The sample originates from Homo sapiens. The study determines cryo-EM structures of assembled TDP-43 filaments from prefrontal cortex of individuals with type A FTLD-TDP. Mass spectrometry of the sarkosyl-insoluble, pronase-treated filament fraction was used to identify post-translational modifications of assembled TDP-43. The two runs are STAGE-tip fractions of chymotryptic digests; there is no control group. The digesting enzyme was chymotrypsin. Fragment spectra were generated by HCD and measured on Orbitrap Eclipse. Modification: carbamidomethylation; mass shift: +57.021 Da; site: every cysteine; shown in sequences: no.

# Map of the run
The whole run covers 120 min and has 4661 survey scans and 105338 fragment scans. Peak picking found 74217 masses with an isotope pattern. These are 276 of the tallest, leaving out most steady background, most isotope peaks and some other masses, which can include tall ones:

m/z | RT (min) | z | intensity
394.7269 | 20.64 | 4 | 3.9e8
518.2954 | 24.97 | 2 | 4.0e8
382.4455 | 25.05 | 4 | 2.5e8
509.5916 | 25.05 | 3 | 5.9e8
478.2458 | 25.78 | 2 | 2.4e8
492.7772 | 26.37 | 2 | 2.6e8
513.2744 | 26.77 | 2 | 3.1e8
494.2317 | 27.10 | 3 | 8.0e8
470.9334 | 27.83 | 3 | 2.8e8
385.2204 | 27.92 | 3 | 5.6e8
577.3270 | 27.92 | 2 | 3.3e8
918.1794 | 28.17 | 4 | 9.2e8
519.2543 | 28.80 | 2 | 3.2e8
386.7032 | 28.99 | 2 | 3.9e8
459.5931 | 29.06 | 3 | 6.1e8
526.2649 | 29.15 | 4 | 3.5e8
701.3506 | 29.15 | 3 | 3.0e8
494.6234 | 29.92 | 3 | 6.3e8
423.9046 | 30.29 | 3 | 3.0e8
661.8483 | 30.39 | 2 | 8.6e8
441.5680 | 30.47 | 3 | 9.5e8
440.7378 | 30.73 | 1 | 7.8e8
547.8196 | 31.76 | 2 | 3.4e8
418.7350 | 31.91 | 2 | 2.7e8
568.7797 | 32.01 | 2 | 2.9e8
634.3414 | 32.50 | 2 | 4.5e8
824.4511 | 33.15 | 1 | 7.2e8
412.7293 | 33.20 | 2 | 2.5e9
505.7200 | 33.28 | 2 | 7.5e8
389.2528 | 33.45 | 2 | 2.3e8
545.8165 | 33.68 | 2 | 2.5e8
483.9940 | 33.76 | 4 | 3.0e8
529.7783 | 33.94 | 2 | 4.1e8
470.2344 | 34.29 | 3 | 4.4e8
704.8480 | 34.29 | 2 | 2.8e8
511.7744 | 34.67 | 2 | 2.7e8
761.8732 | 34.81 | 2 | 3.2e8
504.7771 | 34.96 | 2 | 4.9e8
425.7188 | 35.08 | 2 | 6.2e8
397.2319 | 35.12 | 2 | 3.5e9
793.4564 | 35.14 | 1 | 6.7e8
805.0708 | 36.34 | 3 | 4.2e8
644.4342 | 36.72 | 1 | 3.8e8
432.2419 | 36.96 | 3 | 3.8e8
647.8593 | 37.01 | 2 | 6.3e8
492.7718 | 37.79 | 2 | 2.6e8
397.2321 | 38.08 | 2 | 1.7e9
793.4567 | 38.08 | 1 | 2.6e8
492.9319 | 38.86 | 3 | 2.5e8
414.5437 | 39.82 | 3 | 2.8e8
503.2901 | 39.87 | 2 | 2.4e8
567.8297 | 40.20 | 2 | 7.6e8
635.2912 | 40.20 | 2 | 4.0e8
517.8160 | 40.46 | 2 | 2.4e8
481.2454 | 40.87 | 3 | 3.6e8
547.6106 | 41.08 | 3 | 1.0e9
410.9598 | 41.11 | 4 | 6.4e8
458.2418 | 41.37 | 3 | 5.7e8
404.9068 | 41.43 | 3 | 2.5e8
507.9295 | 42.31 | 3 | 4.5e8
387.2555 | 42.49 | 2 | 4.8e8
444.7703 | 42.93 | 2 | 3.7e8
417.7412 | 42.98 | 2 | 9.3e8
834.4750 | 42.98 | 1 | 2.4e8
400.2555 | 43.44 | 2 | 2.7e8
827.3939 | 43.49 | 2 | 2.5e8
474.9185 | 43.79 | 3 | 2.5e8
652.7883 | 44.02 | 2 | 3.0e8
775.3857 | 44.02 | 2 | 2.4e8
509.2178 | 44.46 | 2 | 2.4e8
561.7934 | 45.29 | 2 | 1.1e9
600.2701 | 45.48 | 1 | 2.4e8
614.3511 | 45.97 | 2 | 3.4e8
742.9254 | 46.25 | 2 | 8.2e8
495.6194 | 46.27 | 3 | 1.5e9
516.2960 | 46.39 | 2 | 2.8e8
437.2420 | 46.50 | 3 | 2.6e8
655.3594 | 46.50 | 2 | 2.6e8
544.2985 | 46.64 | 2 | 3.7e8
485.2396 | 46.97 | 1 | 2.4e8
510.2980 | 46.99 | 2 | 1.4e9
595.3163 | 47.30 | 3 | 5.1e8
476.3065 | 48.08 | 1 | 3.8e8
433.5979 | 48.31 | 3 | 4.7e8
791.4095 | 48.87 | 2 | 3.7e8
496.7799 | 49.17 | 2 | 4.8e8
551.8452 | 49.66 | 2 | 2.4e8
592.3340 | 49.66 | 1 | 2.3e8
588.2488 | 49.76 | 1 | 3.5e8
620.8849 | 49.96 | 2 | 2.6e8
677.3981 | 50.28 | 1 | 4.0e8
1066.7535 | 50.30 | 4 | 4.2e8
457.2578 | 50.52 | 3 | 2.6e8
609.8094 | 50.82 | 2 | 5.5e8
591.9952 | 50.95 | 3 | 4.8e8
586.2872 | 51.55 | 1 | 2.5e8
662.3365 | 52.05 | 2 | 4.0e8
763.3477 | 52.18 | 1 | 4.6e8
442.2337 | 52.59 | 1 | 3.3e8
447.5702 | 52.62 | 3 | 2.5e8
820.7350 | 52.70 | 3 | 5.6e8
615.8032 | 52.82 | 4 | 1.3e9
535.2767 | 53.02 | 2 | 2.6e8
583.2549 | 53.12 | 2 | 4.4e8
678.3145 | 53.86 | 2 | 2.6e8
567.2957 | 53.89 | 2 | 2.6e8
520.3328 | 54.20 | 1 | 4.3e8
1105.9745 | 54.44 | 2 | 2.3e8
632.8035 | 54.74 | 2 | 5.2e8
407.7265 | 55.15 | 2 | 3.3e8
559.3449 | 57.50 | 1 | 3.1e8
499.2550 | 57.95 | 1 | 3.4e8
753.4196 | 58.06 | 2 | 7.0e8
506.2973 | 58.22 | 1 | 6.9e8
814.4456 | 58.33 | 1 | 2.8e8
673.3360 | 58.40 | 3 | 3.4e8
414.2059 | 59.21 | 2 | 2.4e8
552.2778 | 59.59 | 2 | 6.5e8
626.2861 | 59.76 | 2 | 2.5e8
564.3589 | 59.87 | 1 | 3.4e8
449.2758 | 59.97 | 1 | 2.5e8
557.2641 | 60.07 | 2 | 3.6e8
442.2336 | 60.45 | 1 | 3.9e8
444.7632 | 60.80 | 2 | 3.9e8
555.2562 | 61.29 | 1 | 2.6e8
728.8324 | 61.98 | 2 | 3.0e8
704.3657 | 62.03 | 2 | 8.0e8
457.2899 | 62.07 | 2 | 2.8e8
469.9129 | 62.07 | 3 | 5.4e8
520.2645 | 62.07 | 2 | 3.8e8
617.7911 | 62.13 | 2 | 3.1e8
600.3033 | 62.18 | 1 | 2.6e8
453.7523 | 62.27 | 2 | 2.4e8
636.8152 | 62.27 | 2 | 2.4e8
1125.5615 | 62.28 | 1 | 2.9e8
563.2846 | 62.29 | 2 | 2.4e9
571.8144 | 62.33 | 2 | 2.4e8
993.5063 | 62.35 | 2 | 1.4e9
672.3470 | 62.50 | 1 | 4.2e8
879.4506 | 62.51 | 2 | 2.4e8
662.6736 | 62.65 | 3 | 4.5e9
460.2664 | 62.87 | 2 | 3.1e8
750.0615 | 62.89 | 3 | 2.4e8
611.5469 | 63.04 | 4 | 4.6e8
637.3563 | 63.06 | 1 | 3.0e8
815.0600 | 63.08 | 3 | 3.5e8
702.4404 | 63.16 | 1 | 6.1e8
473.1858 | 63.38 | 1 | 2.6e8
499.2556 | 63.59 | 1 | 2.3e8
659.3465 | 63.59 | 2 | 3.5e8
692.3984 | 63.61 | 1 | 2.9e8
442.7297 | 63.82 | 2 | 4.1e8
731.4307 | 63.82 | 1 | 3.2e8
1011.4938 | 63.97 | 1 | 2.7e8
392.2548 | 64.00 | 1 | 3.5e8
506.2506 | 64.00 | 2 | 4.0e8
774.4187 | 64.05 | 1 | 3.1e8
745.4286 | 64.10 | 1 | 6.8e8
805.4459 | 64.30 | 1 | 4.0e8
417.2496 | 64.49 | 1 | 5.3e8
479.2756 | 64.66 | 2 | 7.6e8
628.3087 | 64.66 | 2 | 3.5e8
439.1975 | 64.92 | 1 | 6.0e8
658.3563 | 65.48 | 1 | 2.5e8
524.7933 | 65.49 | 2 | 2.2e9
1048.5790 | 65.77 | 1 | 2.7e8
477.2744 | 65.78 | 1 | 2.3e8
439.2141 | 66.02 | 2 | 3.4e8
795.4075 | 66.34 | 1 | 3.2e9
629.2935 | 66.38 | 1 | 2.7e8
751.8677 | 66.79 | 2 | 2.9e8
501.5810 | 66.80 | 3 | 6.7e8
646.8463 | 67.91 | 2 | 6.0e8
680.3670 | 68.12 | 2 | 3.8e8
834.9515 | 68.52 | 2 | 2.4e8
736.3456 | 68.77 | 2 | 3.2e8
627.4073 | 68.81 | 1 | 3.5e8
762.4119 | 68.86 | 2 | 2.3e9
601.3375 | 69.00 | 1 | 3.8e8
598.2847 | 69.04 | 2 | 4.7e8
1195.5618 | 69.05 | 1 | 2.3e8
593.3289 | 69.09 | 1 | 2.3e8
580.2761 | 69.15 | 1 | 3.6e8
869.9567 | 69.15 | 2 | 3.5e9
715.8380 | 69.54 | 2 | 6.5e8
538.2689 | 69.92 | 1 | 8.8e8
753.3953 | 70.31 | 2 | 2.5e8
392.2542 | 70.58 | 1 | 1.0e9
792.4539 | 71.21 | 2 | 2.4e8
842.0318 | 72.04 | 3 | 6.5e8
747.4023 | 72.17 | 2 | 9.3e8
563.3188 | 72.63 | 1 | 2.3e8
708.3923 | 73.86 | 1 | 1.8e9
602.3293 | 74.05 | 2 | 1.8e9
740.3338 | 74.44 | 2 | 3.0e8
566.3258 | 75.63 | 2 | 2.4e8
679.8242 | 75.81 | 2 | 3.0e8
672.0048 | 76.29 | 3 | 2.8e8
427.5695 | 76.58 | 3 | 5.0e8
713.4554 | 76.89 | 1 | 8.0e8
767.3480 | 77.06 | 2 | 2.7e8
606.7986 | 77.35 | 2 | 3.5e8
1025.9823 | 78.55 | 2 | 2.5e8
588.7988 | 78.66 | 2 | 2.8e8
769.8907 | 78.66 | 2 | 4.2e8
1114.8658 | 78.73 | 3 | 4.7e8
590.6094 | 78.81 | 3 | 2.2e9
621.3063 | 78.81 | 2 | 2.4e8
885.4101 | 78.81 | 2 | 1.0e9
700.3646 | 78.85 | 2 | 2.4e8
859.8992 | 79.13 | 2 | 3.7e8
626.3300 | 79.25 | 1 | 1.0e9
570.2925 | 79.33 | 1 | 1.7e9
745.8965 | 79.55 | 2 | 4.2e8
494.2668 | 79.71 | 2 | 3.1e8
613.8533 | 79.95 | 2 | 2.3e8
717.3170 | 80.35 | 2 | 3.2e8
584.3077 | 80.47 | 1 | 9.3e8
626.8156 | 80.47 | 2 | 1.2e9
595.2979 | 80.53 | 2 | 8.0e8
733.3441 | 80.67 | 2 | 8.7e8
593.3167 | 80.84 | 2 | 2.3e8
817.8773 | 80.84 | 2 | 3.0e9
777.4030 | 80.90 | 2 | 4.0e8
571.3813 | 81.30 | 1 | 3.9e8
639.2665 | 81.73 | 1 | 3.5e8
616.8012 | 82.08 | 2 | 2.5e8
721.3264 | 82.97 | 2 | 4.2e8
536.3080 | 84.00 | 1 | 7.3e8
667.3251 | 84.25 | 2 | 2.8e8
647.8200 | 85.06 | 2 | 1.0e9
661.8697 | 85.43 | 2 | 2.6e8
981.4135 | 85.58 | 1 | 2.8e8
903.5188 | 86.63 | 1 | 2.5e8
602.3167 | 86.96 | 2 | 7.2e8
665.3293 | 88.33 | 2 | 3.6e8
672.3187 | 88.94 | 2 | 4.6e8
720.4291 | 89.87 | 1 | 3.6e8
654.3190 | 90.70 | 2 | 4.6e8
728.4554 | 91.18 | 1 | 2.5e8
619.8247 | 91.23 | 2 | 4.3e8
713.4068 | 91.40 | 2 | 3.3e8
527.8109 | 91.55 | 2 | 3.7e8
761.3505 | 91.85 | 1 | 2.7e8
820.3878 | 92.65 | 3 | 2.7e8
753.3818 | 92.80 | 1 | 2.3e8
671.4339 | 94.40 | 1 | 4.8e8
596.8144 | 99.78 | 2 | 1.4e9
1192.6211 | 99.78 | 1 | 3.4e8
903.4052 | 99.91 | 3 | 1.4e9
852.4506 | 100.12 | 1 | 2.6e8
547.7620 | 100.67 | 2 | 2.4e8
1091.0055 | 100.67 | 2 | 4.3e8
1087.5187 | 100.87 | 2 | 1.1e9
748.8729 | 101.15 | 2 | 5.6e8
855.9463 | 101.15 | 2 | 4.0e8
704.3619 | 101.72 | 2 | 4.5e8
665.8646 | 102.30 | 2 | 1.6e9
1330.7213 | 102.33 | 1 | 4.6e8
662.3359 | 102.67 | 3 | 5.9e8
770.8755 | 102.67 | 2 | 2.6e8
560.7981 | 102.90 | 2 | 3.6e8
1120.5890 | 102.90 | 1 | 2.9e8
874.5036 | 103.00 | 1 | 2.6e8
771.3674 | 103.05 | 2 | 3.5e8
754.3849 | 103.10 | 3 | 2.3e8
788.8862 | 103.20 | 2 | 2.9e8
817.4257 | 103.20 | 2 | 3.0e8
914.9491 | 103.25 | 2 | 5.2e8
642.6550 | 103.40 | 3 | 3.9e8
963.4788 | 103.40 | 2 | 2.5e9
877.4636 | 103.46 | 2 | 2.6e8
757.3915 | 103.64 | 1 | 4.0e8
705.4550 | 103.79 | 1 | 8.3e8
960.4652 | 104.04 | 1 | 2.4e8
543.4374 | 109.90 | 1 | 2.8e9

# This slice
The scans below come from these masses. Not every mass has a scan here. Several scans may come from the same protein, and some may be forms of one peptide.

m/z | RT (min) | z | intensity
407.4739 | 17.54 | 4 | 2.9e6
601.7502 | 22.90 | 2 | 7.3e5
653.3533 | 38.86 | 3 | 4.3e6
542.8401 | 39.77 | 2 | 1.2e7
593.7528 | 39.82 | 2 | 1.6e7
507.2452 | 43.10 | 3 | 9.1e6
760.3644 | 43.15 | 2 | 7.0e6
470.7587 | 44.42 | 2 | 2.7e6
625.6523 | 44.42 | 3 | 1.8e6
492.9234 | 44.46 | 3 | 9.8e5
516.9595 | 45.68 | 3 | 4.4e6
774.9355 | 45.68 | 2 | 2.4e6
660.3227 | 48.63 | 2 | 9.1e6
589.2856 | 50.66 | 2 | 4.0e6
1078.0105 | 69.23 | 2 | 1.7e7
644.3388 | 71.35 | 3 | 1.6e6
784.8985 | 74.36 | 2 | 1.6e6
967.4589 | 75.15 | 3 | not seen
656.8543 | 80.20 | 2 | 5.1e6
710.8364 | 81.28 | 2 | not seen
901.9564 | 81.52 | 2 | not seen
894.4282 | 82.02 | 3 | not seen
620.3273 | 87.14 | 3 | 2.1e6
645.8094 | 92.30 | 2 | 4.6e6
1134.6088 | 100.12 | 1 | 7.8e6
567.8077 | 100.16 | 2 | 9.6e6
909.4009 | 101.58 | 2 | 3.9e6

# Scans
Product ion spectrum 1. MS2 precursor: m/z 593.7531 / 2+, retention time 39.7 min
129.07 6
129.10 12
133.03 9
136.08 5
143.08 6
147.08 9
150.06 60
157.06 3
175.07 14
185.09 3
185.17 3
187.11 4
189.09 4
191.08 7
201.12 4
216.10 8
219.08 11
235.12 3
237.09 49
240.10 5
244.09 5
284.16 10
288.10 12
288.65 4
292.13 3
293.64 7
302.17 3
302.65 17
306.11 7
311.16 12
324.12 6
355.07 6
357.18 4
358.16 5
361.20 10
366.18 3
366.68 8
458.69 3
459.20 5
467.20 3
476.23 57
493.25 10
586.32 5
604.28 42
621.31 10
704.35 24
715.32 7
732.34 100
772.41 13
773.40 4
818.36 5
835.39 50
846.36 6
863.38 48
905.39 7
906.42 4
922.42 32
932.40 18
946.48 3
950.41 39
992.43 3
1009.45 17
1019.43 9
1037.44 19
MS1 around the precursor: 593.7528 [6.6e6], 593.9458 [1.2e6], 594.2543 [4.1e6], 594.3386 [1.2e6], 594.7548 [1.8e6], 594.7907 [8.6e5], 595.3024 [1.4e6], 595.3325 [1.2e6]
Assignments: b6 = 732.34, y1 = 150.06, b4 = 476.23, a7 = 835.39, y2 = 237.09, b7 = 863.38, b5 = 604.28, b8 = 950.41, a8 = 922.42, a6 = 704.35, b9 = 1037.44, b8-H2O = 932.40, a9 = 1009.45, b5^2+ = 302.65, int SS = 175.07, y2-H2O = 219.08, b3 = 361.20, b9-H2O = 1019.43, int SS-CO = 147.08, b6^2+ = 366.68, int DQ-CO = 216.10, y3-H2O = 306.11, b6-NH3 = 715.32, b5-H2O^2+ = 293.64, y3 = 324.12, b7-NH3 = 846.36, b4-NH3 = 459.20, int DQ = 244.09, b6-NH3^2+ = 358.16, b8-NH3^2+ = 467.20, int SS-H2O = 157.06
Possible peptides: {"RGFDQQMSSM": "high, 99%"}

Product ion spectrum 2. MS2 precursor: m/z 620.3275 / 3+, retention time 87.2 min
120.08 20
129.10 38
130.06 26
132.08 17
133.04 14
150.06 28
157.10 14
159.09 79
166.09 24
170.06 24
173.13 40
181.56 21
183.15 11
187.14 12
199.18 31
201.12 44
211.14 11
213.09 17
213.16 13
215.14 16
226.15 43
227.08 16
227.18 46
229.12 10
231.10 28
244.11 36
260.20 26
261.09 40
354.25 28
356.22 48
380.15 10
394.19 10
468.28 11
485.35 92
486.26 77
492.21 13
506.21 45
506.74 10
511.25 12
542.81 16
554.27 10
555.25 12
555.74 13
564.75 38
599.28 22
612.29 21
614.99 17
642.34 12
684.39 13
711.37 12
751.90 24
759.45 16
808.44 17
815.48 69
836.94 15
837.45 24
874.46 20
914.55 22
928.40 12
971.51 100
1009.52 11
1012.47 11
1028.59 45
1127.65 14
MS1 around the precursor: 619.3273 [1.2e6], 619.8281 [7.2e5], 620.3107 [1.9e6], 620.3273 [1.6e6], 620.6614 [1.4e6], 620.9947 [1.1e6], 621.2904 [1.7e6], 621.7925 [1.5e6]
Assignments: y4 = 485.35, immonium W = 159.09, y7 = 815.48, y9 = 1028.59, b2 = 244.11, int PKK = 354.25, y2 = 260.20, y14^2+ = 751.90, y8 = 914.55, y15^2+ = 808.44, y16^2+ = 836.94, immonium C(cam) = 133.04, y10 = 1127.65, b9-NH3 = 928.40, b6-H2O = 554.27
Possible peptides: {"WGLGGTCVNVGCIPKKL": "high, 99%"}

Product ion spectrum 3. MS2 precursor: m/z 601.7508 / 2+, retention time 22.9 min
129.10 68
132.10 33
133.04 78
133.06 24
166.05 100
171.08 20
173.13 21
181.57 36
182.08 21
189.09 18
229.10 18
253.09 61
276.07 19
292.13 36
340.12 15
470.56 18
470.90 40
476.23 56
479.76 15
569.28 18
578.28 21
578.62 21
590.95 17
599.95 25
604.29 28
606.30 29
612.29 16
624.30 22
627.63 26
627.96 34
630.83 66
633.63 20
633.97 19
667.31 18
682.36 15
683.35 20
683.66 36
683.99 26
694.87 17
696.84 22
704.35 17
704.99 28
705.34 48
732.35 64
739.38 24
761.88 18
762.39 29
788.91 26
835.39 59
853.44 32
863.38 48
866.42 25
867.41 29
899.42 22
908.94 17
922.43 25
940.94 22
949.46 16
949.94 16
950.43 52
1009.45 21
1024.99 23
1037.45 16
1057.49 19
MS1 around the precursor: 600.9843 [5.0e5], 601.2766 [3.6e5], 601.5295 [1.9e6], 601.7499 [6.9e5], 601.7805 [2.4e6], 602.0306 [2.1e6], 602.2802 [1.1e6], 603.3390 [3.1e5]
Relative to scan 1, this peptide measures about 16.00 Da heavier. Recurring here: scan 1's b4, b5, b6, b7, b8 and b9. Shifted by that mass: scan 1's y1 to 166.05, y2 to 253.09, y3 to 340.12.
Assignments: y1 = 166.05, b6 = 732.35, y2 = 253.09, a7 = 835.39, b4 = 476.23, b8 = 950.43, b7 = 863.38, b5 = 604.29, a9 = 1009.45, y2-CH4SO = 189.09, a6 = 704.35, b9 = 1037.45, y3 = 340.12
Possible peptides: {"RGFDQQMSSM(ox)": "high, 99%"}

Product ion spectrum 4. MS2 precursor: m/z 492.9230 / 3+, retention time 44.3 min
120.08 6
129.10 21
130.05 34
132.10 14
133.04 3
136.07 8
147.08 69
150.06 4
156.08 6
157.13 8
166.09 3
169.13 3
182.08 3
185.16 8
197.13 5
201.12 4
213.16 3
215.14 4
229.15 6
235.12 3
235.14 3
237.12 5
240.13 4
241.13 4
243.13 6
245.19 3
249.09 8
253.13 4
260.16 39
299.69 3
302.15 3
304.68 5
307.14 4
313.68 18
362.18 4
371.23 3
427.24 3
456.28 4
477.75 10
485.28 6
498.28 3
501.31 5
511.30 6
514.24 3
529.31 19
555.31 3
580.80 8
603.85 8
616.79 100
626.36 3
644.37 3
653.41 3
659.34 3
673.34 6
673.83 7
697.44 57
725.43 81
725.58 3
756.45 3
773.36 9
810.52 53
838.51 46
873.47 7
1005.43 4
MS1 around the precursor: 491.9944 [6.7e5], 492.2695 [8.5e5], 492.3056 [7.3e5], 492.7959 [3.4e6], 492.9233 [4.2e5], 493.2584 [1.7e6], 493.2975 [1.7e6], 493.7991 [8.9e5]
Assignments: b12^2+ = 616.79, y1 = 132.10, b10^2+ = 477.75, immonium Y = 136.07, b13^2+ 13C = 673.83, b13^2+ = 673.34, b6-NH3^2+ = 241.13, b5 = 427.24, b7 = 555.31, b6 = 498.28, y2 = 245.19
Possible peptides: {"ARGAAAGQRDYDLL": "fairly high, 90%"}

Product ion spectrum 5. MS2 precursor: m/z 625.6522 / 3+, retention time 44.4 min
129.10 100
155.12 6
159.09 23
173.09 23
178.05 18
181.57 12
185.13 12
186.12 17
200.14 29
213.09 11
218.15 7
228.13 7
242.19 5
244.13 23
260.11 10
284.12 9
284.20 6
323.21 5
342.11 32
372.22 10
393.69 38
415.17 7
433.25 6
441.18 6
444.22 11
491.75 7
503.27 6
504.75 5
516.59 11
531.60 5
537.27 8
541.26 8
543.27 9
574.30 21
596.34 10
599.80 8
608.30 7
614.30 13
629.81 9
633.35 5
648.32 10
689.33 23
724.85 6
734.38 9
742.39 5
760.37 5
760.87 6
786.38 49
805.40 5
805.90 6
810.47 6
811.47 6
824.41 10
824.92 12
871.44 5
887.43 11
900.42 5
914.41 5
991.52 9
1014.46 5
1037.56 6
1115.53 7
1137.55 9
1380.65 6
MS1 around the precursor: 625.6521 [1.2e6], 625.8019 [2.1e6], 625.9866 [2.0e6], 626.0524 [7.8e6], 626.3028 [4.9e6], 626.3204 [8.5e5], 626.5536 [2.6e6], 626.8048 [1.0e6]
Assignments: y1-H2O = 129.10, a2 = 200.14, y15^2+ 13C = 824.92, y15^2+ = 824.41, y7 = 734.38, y10 = 1115.53, y9-H2O^2+ = 491.75, y2 = 218.15, b2 = 228.13, y14^2+ 13C = 760.87, y13^2+ = 724.85, y6 = 633.35, y14^2+ = 760.37, y8 = 871.44
Possible peptides: {"NIKASFVDEHTVCGVAK": "fairly high, 90%"}

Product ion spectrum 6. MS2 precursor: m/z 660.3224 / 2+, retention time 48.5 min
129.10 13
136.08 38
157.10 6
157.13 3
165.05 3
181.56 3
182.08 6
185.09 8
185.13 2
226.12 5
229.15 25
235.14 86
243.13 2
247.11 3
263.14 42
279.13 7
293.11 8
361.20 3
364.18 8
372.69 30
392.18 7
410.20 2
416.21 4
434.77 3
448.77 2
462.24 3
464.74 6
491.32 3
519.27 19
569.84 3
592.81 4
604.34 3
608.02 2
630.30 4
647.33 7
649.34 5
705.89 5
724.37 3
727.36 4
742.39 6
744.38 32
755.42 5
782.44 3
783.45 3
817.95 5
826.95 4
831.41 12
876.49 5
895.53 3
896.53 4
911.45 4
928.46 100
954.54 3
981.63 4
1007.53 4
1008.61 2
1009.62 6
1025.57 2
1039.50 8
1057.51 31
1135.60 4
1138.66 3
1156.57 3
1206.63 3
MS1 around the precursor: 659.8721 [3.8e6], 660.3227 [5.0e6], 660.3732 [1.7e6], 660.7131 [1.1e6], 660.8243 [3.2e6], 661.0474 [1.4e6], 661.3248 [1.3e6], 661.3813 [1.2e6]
Assignments: y8 = 928.46, a2 = 235.14, b2 = 263.14, immonium Y = 136.08, y6 = 744.38, y9 = 1057.51, y6^2+ = 372.69, y4 = 519.27, y7 = 831.41, int PS = 185.09, y9-H2O = 1039.50, a3 = 364.18, y5 = 647.33, b3 = 392.18, y8^2+ = 464.74, int PS-CO = 157.10, int PQ = 226.12, y7^2+ = 416.21, y5-NH3 = 630.30, y6-NH3 = 727.36, y10 = 1156.57, y3 = 462.24, y2 = 361.20, int PSPQ = 410.20
Possible peptides: {"YVEPSPQGTRW": "high, 99%"}

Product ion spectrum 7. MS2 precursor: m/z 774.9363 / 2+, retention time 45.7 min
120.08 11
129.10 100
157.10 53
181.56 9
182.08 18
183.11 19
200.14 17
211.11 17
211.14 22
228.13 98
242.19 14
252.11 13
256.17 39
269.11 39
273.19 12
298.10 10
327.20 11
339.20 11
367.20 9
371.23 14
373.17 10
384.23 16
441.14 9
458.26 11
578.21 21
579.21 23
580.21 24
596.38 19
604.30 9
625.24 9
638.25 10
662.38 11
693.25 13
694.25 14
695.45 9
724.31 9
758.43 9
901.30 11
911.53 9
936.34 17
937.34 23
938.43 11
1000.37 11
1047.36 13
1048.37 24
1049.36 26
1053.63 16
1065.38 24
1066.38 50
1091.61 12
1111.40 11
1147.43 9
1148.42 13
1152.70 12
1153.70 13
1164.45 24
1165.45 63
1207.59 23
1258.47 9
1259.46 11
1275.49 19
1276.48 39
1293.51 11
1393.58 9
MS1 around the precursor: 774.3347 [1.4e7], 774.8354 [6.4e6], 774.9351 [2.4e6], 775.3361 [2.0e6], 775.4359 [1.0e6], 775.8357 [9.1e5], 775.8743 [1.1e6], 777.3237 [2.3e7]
Assignments: y2 = 269.11, y1 = 182.08, b10 = 1053.63, b3 = 371.23, b2 = 242.19, b11 13C = 1153.70, b11 = 1152.70, y11 = 1091.61, b4 = 458.26
Possible peptides: {"LKESPGKTLVVGASY": "fairly high, 90%"}
Further peaks fit a co-eluting peptide: GVVQVENENHCDF, 2+, precursor 773.83. Ions: b2 = 157.10, b3 = 256.17, b4 = 384.23, y3 = 441.14, y4 = 578.21

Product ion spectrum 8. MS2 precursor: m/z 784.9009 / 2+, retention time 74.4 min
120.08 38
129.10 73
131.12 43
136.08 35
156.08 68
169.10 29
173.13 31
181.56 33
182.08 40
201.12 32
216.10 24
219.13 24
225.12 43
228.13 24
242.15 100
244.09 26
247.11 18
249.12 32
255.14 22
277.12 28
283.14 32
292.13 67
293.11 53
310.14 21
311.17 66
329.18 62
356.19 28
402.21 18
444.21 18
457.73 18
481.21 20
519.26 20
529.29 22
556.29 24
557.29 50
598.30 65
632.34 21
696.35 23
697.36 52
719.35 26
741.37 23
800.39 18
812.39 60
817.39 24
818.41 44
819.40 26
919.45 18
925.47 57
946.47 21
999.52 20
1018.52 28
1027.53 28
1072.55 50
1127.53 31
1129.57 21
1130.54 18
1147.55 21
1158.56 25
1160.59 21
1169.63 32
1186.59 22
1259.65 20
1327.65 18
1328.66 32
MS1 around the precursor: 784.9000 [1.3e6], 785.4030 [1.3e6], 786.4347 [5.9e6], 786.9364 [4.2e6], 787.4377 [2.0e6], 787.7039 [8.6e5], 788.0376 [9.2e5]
Assignments: b2 = 242.15, y2-H2O = 292.13, b3-H2O = 311.17, b3 = 329.18, y2-NH3 = 293.11, b2-NH3 = 225.12, y1 = 182.08, immonium F = 120.08, immonium Y = 136.08, y10 = 1127.53, y13-H2O^2+ = 719.35, int GEG = 244.09, y2 = 310.14, b11 = 1160.59, b12 = 1259.65, y12 = 1327.65
Possible peptides: {"LQSIGEGFKEAVQY": "fairly high, 90%"}

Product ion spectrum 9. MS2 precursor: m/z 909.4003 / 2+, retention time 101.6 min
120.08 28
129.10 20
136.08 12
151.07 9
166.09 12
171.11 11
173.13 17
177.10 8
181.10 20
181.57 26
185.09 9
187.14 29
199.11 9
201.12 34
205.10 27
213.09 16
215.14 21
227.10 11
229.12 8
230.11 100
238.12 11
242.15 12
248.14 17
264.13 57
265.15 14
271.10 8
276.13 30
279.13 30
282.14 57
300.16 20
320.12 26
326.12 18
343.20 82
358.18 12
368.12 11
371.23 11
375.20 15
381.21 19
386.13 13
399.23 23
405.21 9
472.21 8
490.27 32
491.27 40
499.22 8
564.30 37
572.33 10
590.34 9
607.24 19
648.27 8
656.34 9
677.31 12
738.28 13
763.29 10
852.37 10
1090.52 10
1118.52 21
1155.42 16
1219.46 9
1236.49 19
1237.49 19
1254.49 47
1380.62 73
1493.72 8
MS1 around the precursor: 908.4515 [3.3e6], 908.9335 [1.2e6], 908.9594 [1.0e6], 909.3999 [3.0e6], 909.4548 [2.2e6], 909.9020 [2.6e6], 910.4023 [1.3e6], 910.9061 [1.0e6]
Assignments: b12 = 1254.49, y5 = 564.30, immonium F = 120.08, b12-H2O 13C = 1237.49, b12-H2O = 1236.49, b11 = 1155.42, y2 = 265.15, b5-H2O = 386.13, y1 = 166.09, immonium Y = 136.08, b8 = 763.29, b6-H2O = 499.22, b4-H2O = 271.10, b7 = 648.27
Possible peptides: {"GGSSDLMDYDNVPTTVF": "fairly high, 90%"}

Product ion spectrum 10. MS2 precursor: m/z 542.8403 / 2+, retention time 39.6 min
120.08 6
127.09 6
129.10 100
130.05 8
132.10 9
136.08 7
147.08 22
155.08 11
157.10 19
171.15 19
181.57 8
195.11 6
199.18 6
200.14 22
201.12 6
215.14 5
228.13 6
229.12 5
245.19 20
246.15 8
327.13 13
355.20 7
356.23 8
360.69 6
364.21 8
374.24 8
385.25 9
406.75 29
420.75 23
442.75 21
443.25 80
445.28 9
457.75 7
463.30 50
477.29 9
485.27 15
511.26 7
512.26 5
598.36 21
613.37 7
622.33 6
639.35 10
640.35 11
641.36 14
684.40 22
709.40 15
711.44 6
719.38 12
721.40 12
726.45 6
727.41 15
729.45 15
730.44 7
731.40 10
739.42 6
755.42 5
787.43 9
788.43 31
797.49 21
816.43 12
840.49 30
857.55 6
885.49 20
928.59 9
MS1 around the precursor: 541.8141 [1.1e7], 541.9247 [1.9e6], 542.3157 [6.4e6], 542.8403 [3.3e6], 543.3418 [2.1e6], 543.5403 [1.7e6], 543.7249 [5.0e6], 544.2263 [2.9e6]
Assignments: a2 = 129.10, b9 = 840.49, b9^2+ = 420.75, a3 = 200.14, b7 = 598.36, y2 = 245.19, b2 = 157.10, b8-H2O = 709.40, b8 = 727.41, y7 = 729.45, y1 = 132.10, b10^2+ = 477.29, y9 = 928.59, b8^2+ = 364.21, b4 = 356.23, b8-H2O^2+ = 355.20, b3 = 228.13, y8 = 857.55, y7-H2O = 711.44
Possible peptides: {"GVAKGGKEILL": "high, 99%"}

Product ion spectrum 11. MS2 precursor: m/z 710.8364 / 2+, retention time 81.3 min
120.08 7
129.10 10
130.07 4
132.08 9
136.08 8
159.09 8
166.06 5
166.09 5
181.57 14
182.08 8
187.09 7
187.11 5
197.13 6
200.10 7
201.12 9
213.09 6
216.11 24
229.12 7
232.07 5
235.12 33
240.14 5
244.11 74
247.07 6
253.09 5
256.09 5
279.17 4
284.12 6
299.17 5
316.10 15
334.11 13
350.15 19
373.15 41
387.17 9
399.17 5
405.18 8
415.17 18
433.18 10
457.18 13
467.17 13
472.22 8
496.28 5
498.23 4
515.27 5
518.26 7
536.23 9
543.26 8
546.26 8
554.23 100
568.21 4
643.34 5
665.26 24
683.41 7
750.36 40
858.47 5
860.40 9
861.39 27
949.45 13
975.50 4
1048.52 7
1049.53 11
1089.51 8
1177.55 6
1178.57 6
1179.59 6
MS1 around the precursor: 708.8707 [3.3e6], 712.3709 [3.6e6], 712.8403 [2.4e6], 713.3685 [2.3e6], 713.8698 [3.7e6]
Assignments: y4 = 554.23, b2 = 244.11, b3 = 373.15, y6 = 750.36, int PH = 235.12, y7-NH3 = 861.39, a2 = 216.11, int PHD = 350.15, y8 = 949.45, y3 = 457.18, int EV-CO = 201.12, y4-H2O = 536.23, y7-H2O = 860.40, b5 = 543.26, immonium W = 159.09, b4 = 472.22, y9 = 1048.52, y1-H2O = 187.09, int AQ = 200.10, int EV = 229.12, y10 = 1177.55, int PV = 197.13, int VAQ = 299.17, int HD = 253.09
Possible peptides: {"GWEVAQPVPHDW": "high, 99%"}

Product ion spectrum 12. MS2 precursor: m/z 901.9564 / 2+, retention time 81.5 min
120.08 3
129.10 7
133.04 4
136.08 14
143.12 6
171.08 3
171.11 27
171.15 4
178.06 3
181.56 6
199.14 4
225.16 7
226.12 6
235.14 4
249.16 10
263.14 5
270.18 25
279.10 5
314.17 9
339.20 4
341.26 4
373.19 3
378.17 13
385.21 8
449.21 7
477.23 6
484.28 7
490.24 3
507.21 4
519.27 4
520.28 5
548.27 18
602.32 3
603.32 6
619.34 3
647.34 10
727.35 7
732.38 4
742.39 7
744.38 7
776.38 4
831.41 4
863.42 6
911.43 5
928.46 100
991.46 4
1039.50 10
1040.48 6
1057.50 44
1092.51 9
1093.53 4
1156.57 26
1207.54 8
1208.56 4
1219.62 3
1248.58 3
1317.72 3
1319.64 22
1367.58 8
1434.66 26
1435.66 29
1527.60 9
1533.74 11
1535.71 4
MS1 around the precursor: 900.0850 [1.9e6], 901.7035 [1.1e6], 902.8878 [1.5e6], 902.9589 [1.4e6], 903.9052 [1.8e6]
Compared with scan 6, the neutral mass is about 483.27 Da heavier. Recurring here: that scan's y4, y6, y7, y8 and y9.
Assignments: y8 = 928.46, y9 = 1057.50, y12 13C = 1435.66, b2 = 171.11, y12 = 1434.66, b11 = 1156.57, b3 = 270.18, y11 = 1319.64, immonium Y = 136.08, int VDY = 378.17, y13 = 1533.74, b6 = 647.34, y9-H2O = 1039.50, int VVD = 314.17, int AVVD = 385.21, y6-NH3 = 727.35, b5 = 484.28, y6 = 744.38, int VVDY = 477.23, int PQ = 226.12, y9-NH3 = 1040.48, a2 = 143.12, int DY = 279.10, y8-NH3 = 911.43, int YV = 263.14, int VV-CO = 171.15, int YV-CO = 235.14, y7 = 831.41, y4 = 519.27, int DYVE = 507.21, int VV = 199.14, a6 = 619.34
Possible peptides: {"VAVVDYVEPSPQGTRW": "high, 99%"}

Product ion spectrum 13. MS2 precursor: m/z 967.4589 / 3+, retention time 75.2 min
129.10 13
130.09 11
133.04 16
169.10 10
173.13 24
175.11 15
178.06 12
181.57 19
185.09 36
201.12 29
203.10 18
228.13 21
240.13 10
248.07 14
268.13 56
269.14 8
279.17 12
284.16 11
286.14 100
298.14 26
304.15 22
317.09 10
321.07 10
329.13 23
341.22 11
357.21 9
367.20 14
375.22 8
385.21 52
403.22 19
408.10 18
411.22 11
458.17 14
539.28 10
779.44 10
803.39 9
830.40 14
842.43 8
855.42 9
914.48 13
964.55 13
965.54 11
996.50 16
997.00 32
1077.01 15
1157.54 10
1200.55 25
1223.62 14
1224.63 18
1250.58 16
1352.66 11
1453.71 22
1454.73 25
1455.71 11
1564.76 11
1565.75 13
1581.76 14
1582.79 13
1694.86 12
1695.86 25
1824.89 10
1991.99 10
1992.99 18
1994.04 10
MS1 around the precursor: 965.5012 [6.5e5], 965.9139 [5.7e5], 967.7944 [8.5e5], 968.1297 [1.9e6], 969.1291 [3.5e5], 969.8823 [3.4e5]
Assignments: b3-H2O = 286.14, b4-H2O = 385.21, b2-H2O = 185.09, y19^2+ 13C = 997.00, int PAE = 298.14, int CPA = 329.13, b3 = 304.15, y14 = 1453.71, b4 = 403.22, y19 13C = 1992.99, int SCC = 408.10, y12 13C = 1224.63, b2 = 203.10, y19^2+ = 996.50, immonium C(cam) = 133.04, a2 = 175.11, y12 = 1223.62, int CPAE = 458.17, y15 = 1581.76, y9 = 964.55, y15-NH3 13C = 1565.75, y16 = 1694.86, int PAEL = 411.22, y15-NH3 = 1564.76, y13 = 1352.66, y19 = 1991.99, int PAELQ = 539.28, y7 = 779.44, int KEV = 357.21, a4 = 375.22
Possible peptides: {"TTTVVSCCPAELQTEGSN(deam)GKKEVLSGF": "fairly high, 85%"}

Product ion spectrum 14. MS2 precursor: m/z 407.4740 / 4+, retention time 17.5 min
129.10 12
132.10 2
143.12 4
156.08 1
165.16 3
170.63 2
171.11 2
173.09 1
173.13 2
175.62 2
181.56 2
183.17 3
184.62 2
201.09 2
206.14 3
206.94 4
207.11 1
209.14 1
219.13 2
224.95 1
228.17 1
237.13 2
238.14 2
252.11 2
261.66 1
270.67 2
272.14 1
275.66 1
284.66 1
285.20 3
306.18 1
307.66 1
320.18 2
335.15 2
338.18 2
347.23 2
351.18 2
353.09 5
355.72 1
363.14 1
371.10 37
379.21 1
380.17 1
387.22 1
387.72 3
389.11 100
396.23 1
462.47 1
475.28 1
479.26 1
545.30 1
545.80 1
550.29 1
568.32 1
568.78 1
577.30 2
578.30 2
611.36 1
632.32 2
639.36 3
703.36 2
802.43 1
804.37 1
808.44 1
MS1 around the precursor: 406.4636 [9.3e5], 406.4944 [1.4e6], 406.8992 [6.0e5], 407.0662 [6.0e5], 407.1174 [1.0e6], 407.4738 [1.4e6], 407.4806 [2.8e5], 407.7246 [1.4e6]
Assignments: b2 = 285.20, b6-CH4SO = 639.36, y3 = 347.23, y1 = 132.10, y2 = 219.13, b6 = 703.36, b5 = 632.32, b5-CH4SO = 568.32, b5-H2O^2+ = 307.66, b7 = 802.43, y7-NH3 = 808.44
Possible peptides: {"RKM(ox)AEAVQNHVKSL": "fairly high, 90%"}

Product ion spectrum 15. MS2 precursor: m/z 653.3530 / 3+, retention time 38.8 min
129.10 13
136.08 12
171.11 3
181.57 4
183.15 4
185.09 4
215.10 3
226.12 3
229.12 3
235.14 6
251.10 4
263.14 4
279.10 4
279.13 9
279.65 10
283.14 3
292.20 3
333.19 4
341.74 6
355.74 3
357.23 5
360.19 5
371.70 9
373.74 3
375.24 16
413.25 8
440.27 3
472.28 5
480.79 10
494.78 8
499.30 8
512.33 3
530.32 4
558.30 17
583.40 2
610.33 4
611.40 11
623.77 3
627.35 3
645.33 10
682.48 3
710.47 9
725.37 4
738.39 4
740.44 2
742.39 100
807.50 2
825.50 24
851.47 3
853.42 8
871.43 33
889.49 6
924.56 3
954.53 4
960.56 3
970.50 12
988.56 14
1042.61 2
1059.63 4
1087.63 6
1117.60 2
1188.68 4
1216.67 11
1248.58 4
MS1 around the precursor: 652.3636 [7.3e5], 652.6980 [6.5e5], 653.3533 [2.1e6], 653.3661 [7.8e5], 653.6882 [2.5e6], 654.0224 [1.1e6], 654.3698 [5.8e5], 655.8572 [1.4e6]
Assignments: y7 = 742.39, y8 = 871.43, b8 = 825.50, y5 = 558.30, b9 = 988.56, y9 = 970.50, immonium Y = 136.08, b11 = 1216.67, b6 = 611.40, y6 = 645.33, y5^2+ = 279.65, y7^2+ = 371.70, b7 = 710.47, b8^2+ = 413.25, b9^2+ = 494.78, y8-H2O = 853.42, int YV-CO = 235.14, b10 = 1087.63, int DY-CO = 251.10, int YV = 263.14, int DY = 279.10, a11 = 1188.68, y3 = 333.19, a10 = 1059.63, y11 = 1248.58, int PS = 185.09, b5 = 512.33, int PQ = 226.12, a9 = 960.56, int VA = 171.11, int PQG = 283.14, int VE = 229.12, b7^2+ = 355.74, int VD = 215.10, a6 = 583.40
Possible peptides: {"GRKVAVVDYVEPSPQGTR": "high, 99%"}

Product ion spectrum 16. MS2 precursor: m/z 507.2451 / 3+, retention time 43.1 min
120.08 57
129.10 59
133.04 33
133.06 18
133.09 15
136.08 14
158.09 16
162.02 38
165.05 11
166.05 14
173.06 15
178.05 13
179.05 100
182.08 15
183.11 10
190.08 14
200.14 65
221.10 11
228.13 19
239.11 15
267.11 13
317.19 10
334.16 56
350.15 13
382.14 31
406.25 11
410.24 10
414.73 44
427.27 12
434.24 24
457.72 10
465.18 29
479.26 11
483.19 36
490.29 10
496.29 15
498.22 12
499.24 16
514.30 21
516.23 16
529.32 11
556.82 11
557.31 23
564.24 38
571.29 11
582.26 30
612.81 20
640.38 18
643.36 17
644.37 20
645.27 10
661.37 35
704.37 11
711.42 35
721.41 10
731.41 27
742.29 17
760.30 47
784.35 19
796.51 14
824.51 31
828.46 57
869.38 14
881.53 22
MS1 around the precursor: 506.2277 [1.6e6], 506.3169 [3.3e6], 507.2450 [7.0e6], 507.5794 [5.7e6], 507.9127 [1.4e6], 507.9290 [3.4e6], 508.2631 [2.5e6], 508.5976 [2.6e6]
Compared with scan 5, the neutral mass is about 355.22 Da lighter. Recurring here: that scan's b2. Moved by the same mass: scan 5's y8 to 516.23 (y4 here), y10 to 760.30 (y6 here).
Assignments: y1 = 179.05, a2 = 200.14, immonium F = 120.08, y6 = 760.30, int DEHT = 483.19, b6 = 661.37, immonium C(cam) = 133.04, int DEH = 382.14, int KASF = 434.24, b5 = 514.30, b11-H2O^2+ = 612.81, b2 = 228.13, b6-H2O = 643.36, y6-H2O = 742.29, y4 = 516.23, b5-H2O = 496.29, y4-H2O = 498.22, b4 = 427.27, b10^2+ = 571.29, y5 = 645.27, b4-NH3 = 410.24
Possible peptides: {"NIKASFVDEHTVC": "high, 99%"}

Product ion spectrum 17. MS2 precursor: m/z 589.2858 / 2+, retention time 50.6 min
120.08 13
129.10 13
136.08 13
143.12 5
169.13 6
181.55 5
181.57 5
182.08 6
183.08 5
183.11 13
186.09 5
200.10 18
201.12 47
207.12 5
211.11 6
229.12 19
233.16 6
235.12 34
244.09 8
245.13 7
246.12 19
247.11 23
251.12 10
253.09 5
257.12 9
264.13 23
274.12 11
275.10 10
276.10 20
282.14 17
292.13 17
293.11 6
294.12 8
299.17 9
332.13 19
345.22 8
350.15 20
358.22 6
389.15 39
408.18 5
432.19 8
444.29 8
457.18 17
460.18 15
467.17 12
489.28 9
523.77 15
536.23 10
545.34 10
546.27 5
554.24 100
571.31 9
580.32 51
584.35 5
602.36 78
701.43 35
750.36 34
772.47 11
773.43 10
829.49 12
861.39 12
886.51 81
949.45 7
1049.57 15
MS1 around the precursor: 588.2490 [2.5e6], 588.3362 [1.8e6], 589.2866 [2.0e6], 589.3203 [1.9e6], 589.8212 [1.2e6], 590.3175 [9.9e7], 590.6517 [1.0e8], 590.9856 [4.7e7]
Relative to scan 11, the neutral mass is about 243.10 Da lighter. Recurring here: scan 11's y3, y4, y6 and y8. Shifted by that mass: scan 11's b4 to 229.12 (b2 here).
Assignments: y4 = 554.24, a2 = 201.12, y6 = 750.36, int PHD = 350.15, b2 = 229.12, y3 = 457.18, b3-H2O = 282.14, y7-NH3 = 861.39, y4-H2O = 536.23, int VAQ = 299.17, y8 = 949.45, b2-H2O = 211.11, int PVPHD = 546.27
Possible peptides: {"EVAQPVPHDW": "fairly high, 90%"}

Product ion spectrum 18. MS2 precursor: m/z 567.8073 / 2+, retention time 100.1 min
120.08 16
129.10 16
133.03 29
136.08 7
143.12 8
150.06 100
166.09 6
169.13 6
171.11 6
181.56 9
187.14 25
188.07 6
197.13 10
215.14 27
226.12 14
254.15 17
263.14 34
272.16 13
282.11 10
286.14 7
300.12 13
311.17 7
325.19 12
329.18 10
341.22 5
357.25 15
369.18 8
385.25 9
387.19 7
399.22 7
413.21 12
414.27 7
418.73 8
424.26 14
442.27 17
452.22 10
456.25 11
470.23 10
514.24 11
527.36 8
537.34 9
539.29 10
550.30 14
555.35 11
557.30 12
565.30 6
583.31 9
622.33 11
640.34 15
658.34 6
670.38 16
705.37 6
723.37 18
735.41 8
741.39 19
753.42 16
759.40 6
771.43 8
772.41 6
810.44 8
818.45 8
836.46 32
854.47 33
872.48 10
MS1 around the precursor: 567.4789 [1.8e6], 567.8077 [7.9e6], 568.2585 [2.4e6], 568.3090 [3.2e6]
Assignments: y1 = 150.06, y2 = 263.14, b9-H2O = 854.47, b2 = 215.14, a2 = 187.14, b5 = 442.27, b3-H2O = 254.15, b8-H2O = 753.42, b7 = 670.38, a4 = 357.25, b5-H2O = 424.26, b3 = 272.16, b6 = 555.35, int TGIG = 329.18, b2-H2O = 197.13, b9 = 872.48, b4 = 385.25, b6-H2O = 537.34, a6 = 527.36, b8 = 771.43, int GI-CO = 143.12, a5 = 414.27, int GLD = 286.14, int GLDT = 387.19, int IGLD = 399.22, int GI = 171.11, int GIGL = 341.22
Possible peptides: {"LTGIGLDTTIM": "high, 99%"}

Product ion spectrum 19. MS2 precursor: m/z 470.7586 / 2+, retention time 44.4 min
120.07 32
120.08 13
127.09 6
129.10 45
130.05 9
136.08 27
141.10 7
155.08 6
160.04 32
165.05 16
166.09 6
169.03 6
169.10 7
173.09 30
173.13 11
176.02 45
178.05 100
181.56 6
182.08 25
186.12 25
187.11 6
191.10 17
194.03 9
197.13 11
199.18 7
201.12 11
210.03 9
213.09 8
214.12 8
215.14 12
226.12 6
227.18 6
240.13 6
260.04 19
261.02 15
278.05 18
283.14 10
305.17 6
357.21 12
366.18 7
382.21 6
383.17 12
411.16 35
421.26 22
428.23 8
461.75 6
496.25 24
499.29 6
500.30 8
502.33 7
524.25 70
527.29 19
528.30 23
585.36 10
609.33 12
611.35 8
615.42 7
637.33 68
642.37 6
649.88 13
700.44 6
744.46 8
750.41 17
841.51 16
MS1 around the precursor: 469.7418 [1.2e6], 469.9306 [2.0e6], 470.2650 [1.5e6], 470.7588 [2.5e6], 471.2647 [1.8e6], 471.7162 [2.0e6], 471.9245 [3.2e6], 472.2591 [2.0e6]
Assignments: b5 = 524.25, b6 = 637.33, b4 = 411.16, y1 = 120.07, y2-H2O = 173.09, a5 = 496.25, b7 = 750.41, y2 = 191.10, a6 = 609.33, a4 = 383.17, int DHI = 366.18, precursor-H2O^2+ = 461.75
Possible peptides: {"SADHIIIAT": "high, 99%"}

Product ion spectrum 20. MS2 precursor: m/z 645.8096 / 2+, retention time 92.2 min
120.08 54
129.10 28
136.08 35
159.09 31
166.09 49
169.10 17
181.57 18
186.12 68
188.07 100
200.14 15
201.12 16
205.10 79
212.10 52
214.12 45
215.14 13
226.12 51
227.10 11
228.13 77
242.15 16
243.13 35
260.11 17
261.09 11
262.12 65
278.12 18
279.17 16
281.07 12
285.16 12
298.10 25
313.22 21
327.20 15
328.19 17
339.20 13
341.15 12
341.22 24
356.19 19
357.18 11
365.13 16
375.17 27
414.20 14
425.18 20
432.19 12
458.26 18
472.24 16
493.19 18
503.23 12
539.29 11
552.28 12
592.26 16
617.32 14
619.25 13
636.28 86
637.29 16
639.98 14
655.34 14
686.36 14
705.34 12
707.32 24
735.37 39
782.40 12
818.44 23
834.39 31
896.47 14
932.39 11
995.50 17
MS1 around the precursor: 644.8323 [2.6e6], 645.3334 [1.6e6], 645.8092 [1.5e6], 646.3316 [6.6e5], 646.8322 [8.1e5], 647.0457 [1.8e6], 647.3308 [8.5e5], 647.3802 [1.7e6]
Assignments: y5 = 636.28, y1 = 205.10, b3 = 228.13, y2 = 262.12, b8-NH3 = 735.37, immonium Y = 136.08, immonium W = 159.09, int PNY = 375.17, y6 = 707.32, b4 = 341.22, a4 = 313.22, y3 = 425.18, precursor-NH3^2+ = 637.29, a3 = 200.14, b7 = 655.34, y5-NH3 = 619.25, int PNYG = 432.19, int IQD = 357.18, y8-H2O = 932.39
Possible peptides: {"GGLIQDAPNYGW": "high, 99%"}

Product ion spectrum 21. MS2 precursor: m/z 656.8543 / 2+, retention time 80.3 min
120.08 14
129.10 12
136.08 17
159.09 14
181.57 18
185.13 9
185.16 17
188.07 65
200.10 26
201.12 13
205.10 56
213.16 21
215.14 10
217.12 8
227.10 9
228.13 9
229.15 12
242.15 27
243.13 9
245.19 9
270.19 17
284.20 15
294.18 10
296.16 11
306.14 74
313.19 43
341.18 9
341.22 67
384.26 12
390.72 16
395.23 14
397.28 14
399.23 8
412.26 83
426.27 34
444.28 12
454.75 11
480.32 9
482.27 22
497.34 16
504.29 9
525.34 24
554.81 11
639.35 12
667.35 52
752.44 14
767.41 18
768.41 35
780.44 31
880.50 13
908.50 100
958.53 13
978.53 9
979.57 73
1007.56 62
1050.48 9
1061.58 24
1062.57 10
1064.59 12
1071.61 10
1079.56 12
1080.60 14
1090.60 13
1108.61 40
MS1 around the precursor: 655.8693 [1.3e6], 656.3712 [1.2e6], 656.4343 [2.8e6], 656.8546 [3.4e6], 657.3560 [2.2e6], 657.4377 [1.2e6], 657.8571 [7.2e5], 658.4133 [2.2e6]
Assignments: b8 = 908.50, y2 = 306.14, a9 = 979.57, int LQV = 341.22, b9 = 1007.56, y1 = 205.10, b6 = 667.35, b10 = 1108.61, b7 = 780.44, b4 = 482.27, b2 = 270.19, b7^2+ = 390.72, immonium W = 159.09, a7 = 752.44, a8 = 880.50, b10-H2O = 1090.60, b8^2+ = 454.75, b10^2+ = 554.81, b9^2+ = 504.29
Possible peptides: {"RLPDGQLQVTW": "high, 99%"}

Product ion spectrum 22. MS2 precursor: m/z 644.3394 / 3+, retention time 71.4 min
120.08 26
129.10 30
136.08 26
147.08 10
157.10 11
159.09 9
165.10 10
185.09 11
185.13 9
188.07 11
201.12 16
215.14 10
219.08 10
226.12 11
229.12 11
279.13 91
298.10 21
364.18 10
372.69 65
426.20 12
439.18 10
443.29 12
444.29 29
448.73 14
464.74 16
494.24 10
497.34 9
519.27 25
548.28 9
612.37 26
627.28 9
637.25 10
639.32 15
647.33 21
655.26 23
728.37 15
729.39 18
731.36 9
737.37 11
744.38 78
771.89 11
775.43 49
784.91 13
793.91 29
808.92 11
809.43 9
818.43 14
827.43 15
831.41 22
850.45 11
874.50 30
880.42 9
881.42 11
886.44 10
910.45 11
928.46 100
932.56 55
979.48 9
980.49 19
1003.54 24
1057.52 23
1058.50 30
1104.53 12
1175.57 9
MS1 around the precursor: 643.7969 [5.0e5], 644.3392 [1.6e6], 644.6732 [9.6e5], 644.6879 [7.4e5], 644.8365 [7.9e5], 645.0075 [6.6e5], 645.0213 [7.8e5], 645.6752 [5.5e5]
Against scan 12, the neutral mass is about 128.10 Da heavier. Shared peaks include scan 12's y4, y6, y7 and y8. Shifted by that mass: scan 12's b5 to 612.37 (b6 here), b6 to 775.43 (b7 here).
Assignments: y8 = 928.46, y6 = 744.38, y6^2+ = 372.69, b7 = 775.43, b8 = 874.50, b6 = 612.37, immonium Y = 136.08, y4 = 519.27, b9 = 1003.54, y7 = 831.41, y5 = 647.33, y8^2+ = 464.74, int VE-CO = 201.12, y8-H2O = 910.45, int PS-CO = 157.10, int VE = 229.12, int PQ = 226.12, int PS = 185.09, y6-NH3^2+ = 364.18, immonium W = 159.09, b5 = 497.34
Possible peptides: {"KVAVVDYVEPSPQGTRW": "high, 99%"}

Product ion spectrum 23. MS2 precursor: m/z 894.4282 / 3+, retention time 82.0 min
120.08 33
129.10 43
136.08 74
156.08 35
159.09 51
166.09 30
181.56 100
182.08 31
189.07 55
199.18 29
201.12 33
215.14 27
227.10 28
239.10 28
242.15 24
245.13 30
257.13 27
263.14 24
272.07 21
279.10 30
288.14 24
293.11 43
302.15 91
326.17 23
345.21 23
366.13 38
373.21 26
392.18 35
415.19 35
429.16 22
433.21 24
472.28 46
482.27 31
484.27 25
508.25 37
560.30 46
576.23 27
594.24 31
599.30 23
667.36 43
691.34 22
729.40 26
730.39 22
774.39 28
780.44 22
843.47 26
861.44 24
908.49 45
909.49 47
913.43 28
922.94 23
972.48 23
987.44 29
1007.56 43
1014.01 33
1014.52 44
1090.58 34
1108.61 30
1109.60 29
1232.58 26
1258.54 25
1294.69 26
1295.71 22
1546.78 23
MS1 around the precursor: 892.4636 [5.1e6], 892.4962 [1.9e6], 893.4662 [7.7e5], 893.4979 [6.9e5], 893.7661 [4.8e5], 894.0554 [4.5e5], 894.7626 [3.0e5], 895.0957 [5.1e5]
Against scan 21, the neutral mass is about 1368.57 Da heavier. The peaks in common include that scan's b4, b6, b7, b8, b9 and b10.
Assignments: immonium W = 159.09, b8 13C = 909.49, b8 = 908.49, b9 = 1007.56, b6 = 667.36, immonium F = 120.08, b4 = 482.27, b10 = 1108.61, y1 = 166.09, b11 = 1294.69, y12 = 1258.54, b7 = 780.44
Possible peptides: {"RLPDGQLQVTWEDSTTGKEDTGTF": "fairly high, 90%"}

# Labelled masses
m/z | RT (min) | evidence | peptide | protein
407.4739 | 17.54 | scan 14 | RKM(ox)AEAVQNHVKSL | TXNRD2
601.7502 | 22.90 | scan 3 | RGFDQQMSSM(ox) | TXNRD2
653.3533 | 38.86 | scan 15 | GRKVAVVDYVEPSPQGTR | TXNRD2
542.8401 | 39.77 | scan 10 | GVAKGGKEILL | TXNRD2
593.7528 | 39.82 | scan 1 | RGFDQQMSSM | TXNRD2
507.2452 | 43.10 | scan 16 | NIKASFVDEHTVC | TXNRD2
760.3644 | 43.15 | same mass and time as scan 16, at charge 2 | NIKASFVDEHTVC | TXNRD2
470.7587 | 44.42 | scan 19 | SADHIIIAT | TXNRD2
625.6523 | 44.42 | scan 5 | NIKASFVDEHTVCGVAK | TXNRD2
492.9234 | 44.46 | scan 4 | ARGAAAGQRDYDLL | TXNRD2
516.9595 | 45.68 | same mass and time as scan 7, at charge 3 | LKESPGKTLVVGASY | TXNRD2
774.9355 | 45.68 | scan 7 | LKESPGKTLVVGASY | TXNRD2
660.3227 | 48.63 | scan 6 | YVEPSPQGTRW | TXNRD2
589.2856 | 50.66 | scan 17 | EVAQPVPHDW | TXNRD2
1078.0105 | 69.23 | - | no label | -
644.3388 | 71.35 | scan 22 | KVAVVDYVEPSPQGTRW | TXNRD2
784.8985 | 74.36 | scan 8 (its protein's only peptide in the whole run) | LQSIGEGFKEAVQY | SOS1 (rests on one peptide)
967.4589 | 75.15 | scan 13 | TTTVVSCCPAELQTEGSN(deam)GKKEVLSGF | AARSD1
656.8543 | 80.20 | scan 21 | RLPDGQLQVTW | TXNRD2
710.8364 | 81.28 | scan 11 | GWEVAQPVPHDW | TXNRD2
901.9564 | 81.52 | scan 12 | VAVVDYVEPSPQGTRW | TXNRD2
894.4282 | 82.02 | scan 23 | RLPDGQLQVTWEDSTTGKEDTGTF | TXNRD2
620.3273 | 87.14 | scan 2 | WGLGGTCVNVGCIPKKL | TXNRD2 (or a close relative)
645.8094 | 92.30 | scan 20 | GGLIQDAPNYGW | TXNRD2
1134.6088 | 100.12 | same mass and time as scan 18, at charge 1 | LTGIGLDTTIM | TXNRD2
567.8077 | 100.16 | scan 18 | LTGIGLDTTIM | TXNRD2
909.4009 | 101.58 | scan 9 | GGSSDLMDYDNVPTTVF | TXNRD2

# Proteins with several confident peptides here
- Scans 1, 2, 3, 4, 5, 6, 7, 9, 10, 11, 12, 14, 15, 16, 17, 18, 19, 20, 21, 22 and 23: 20 peptides of Thioredoxin reductase 2, mitochondrial (TXNRD2, Q9NNW7). These scans cover residues 30-43, 62-96, 104-139, 156-188, 214-228, 237-247, 254-263, 286-309 and 384-400 of its 524 residues. 1 of the peptides could also come from a close relative.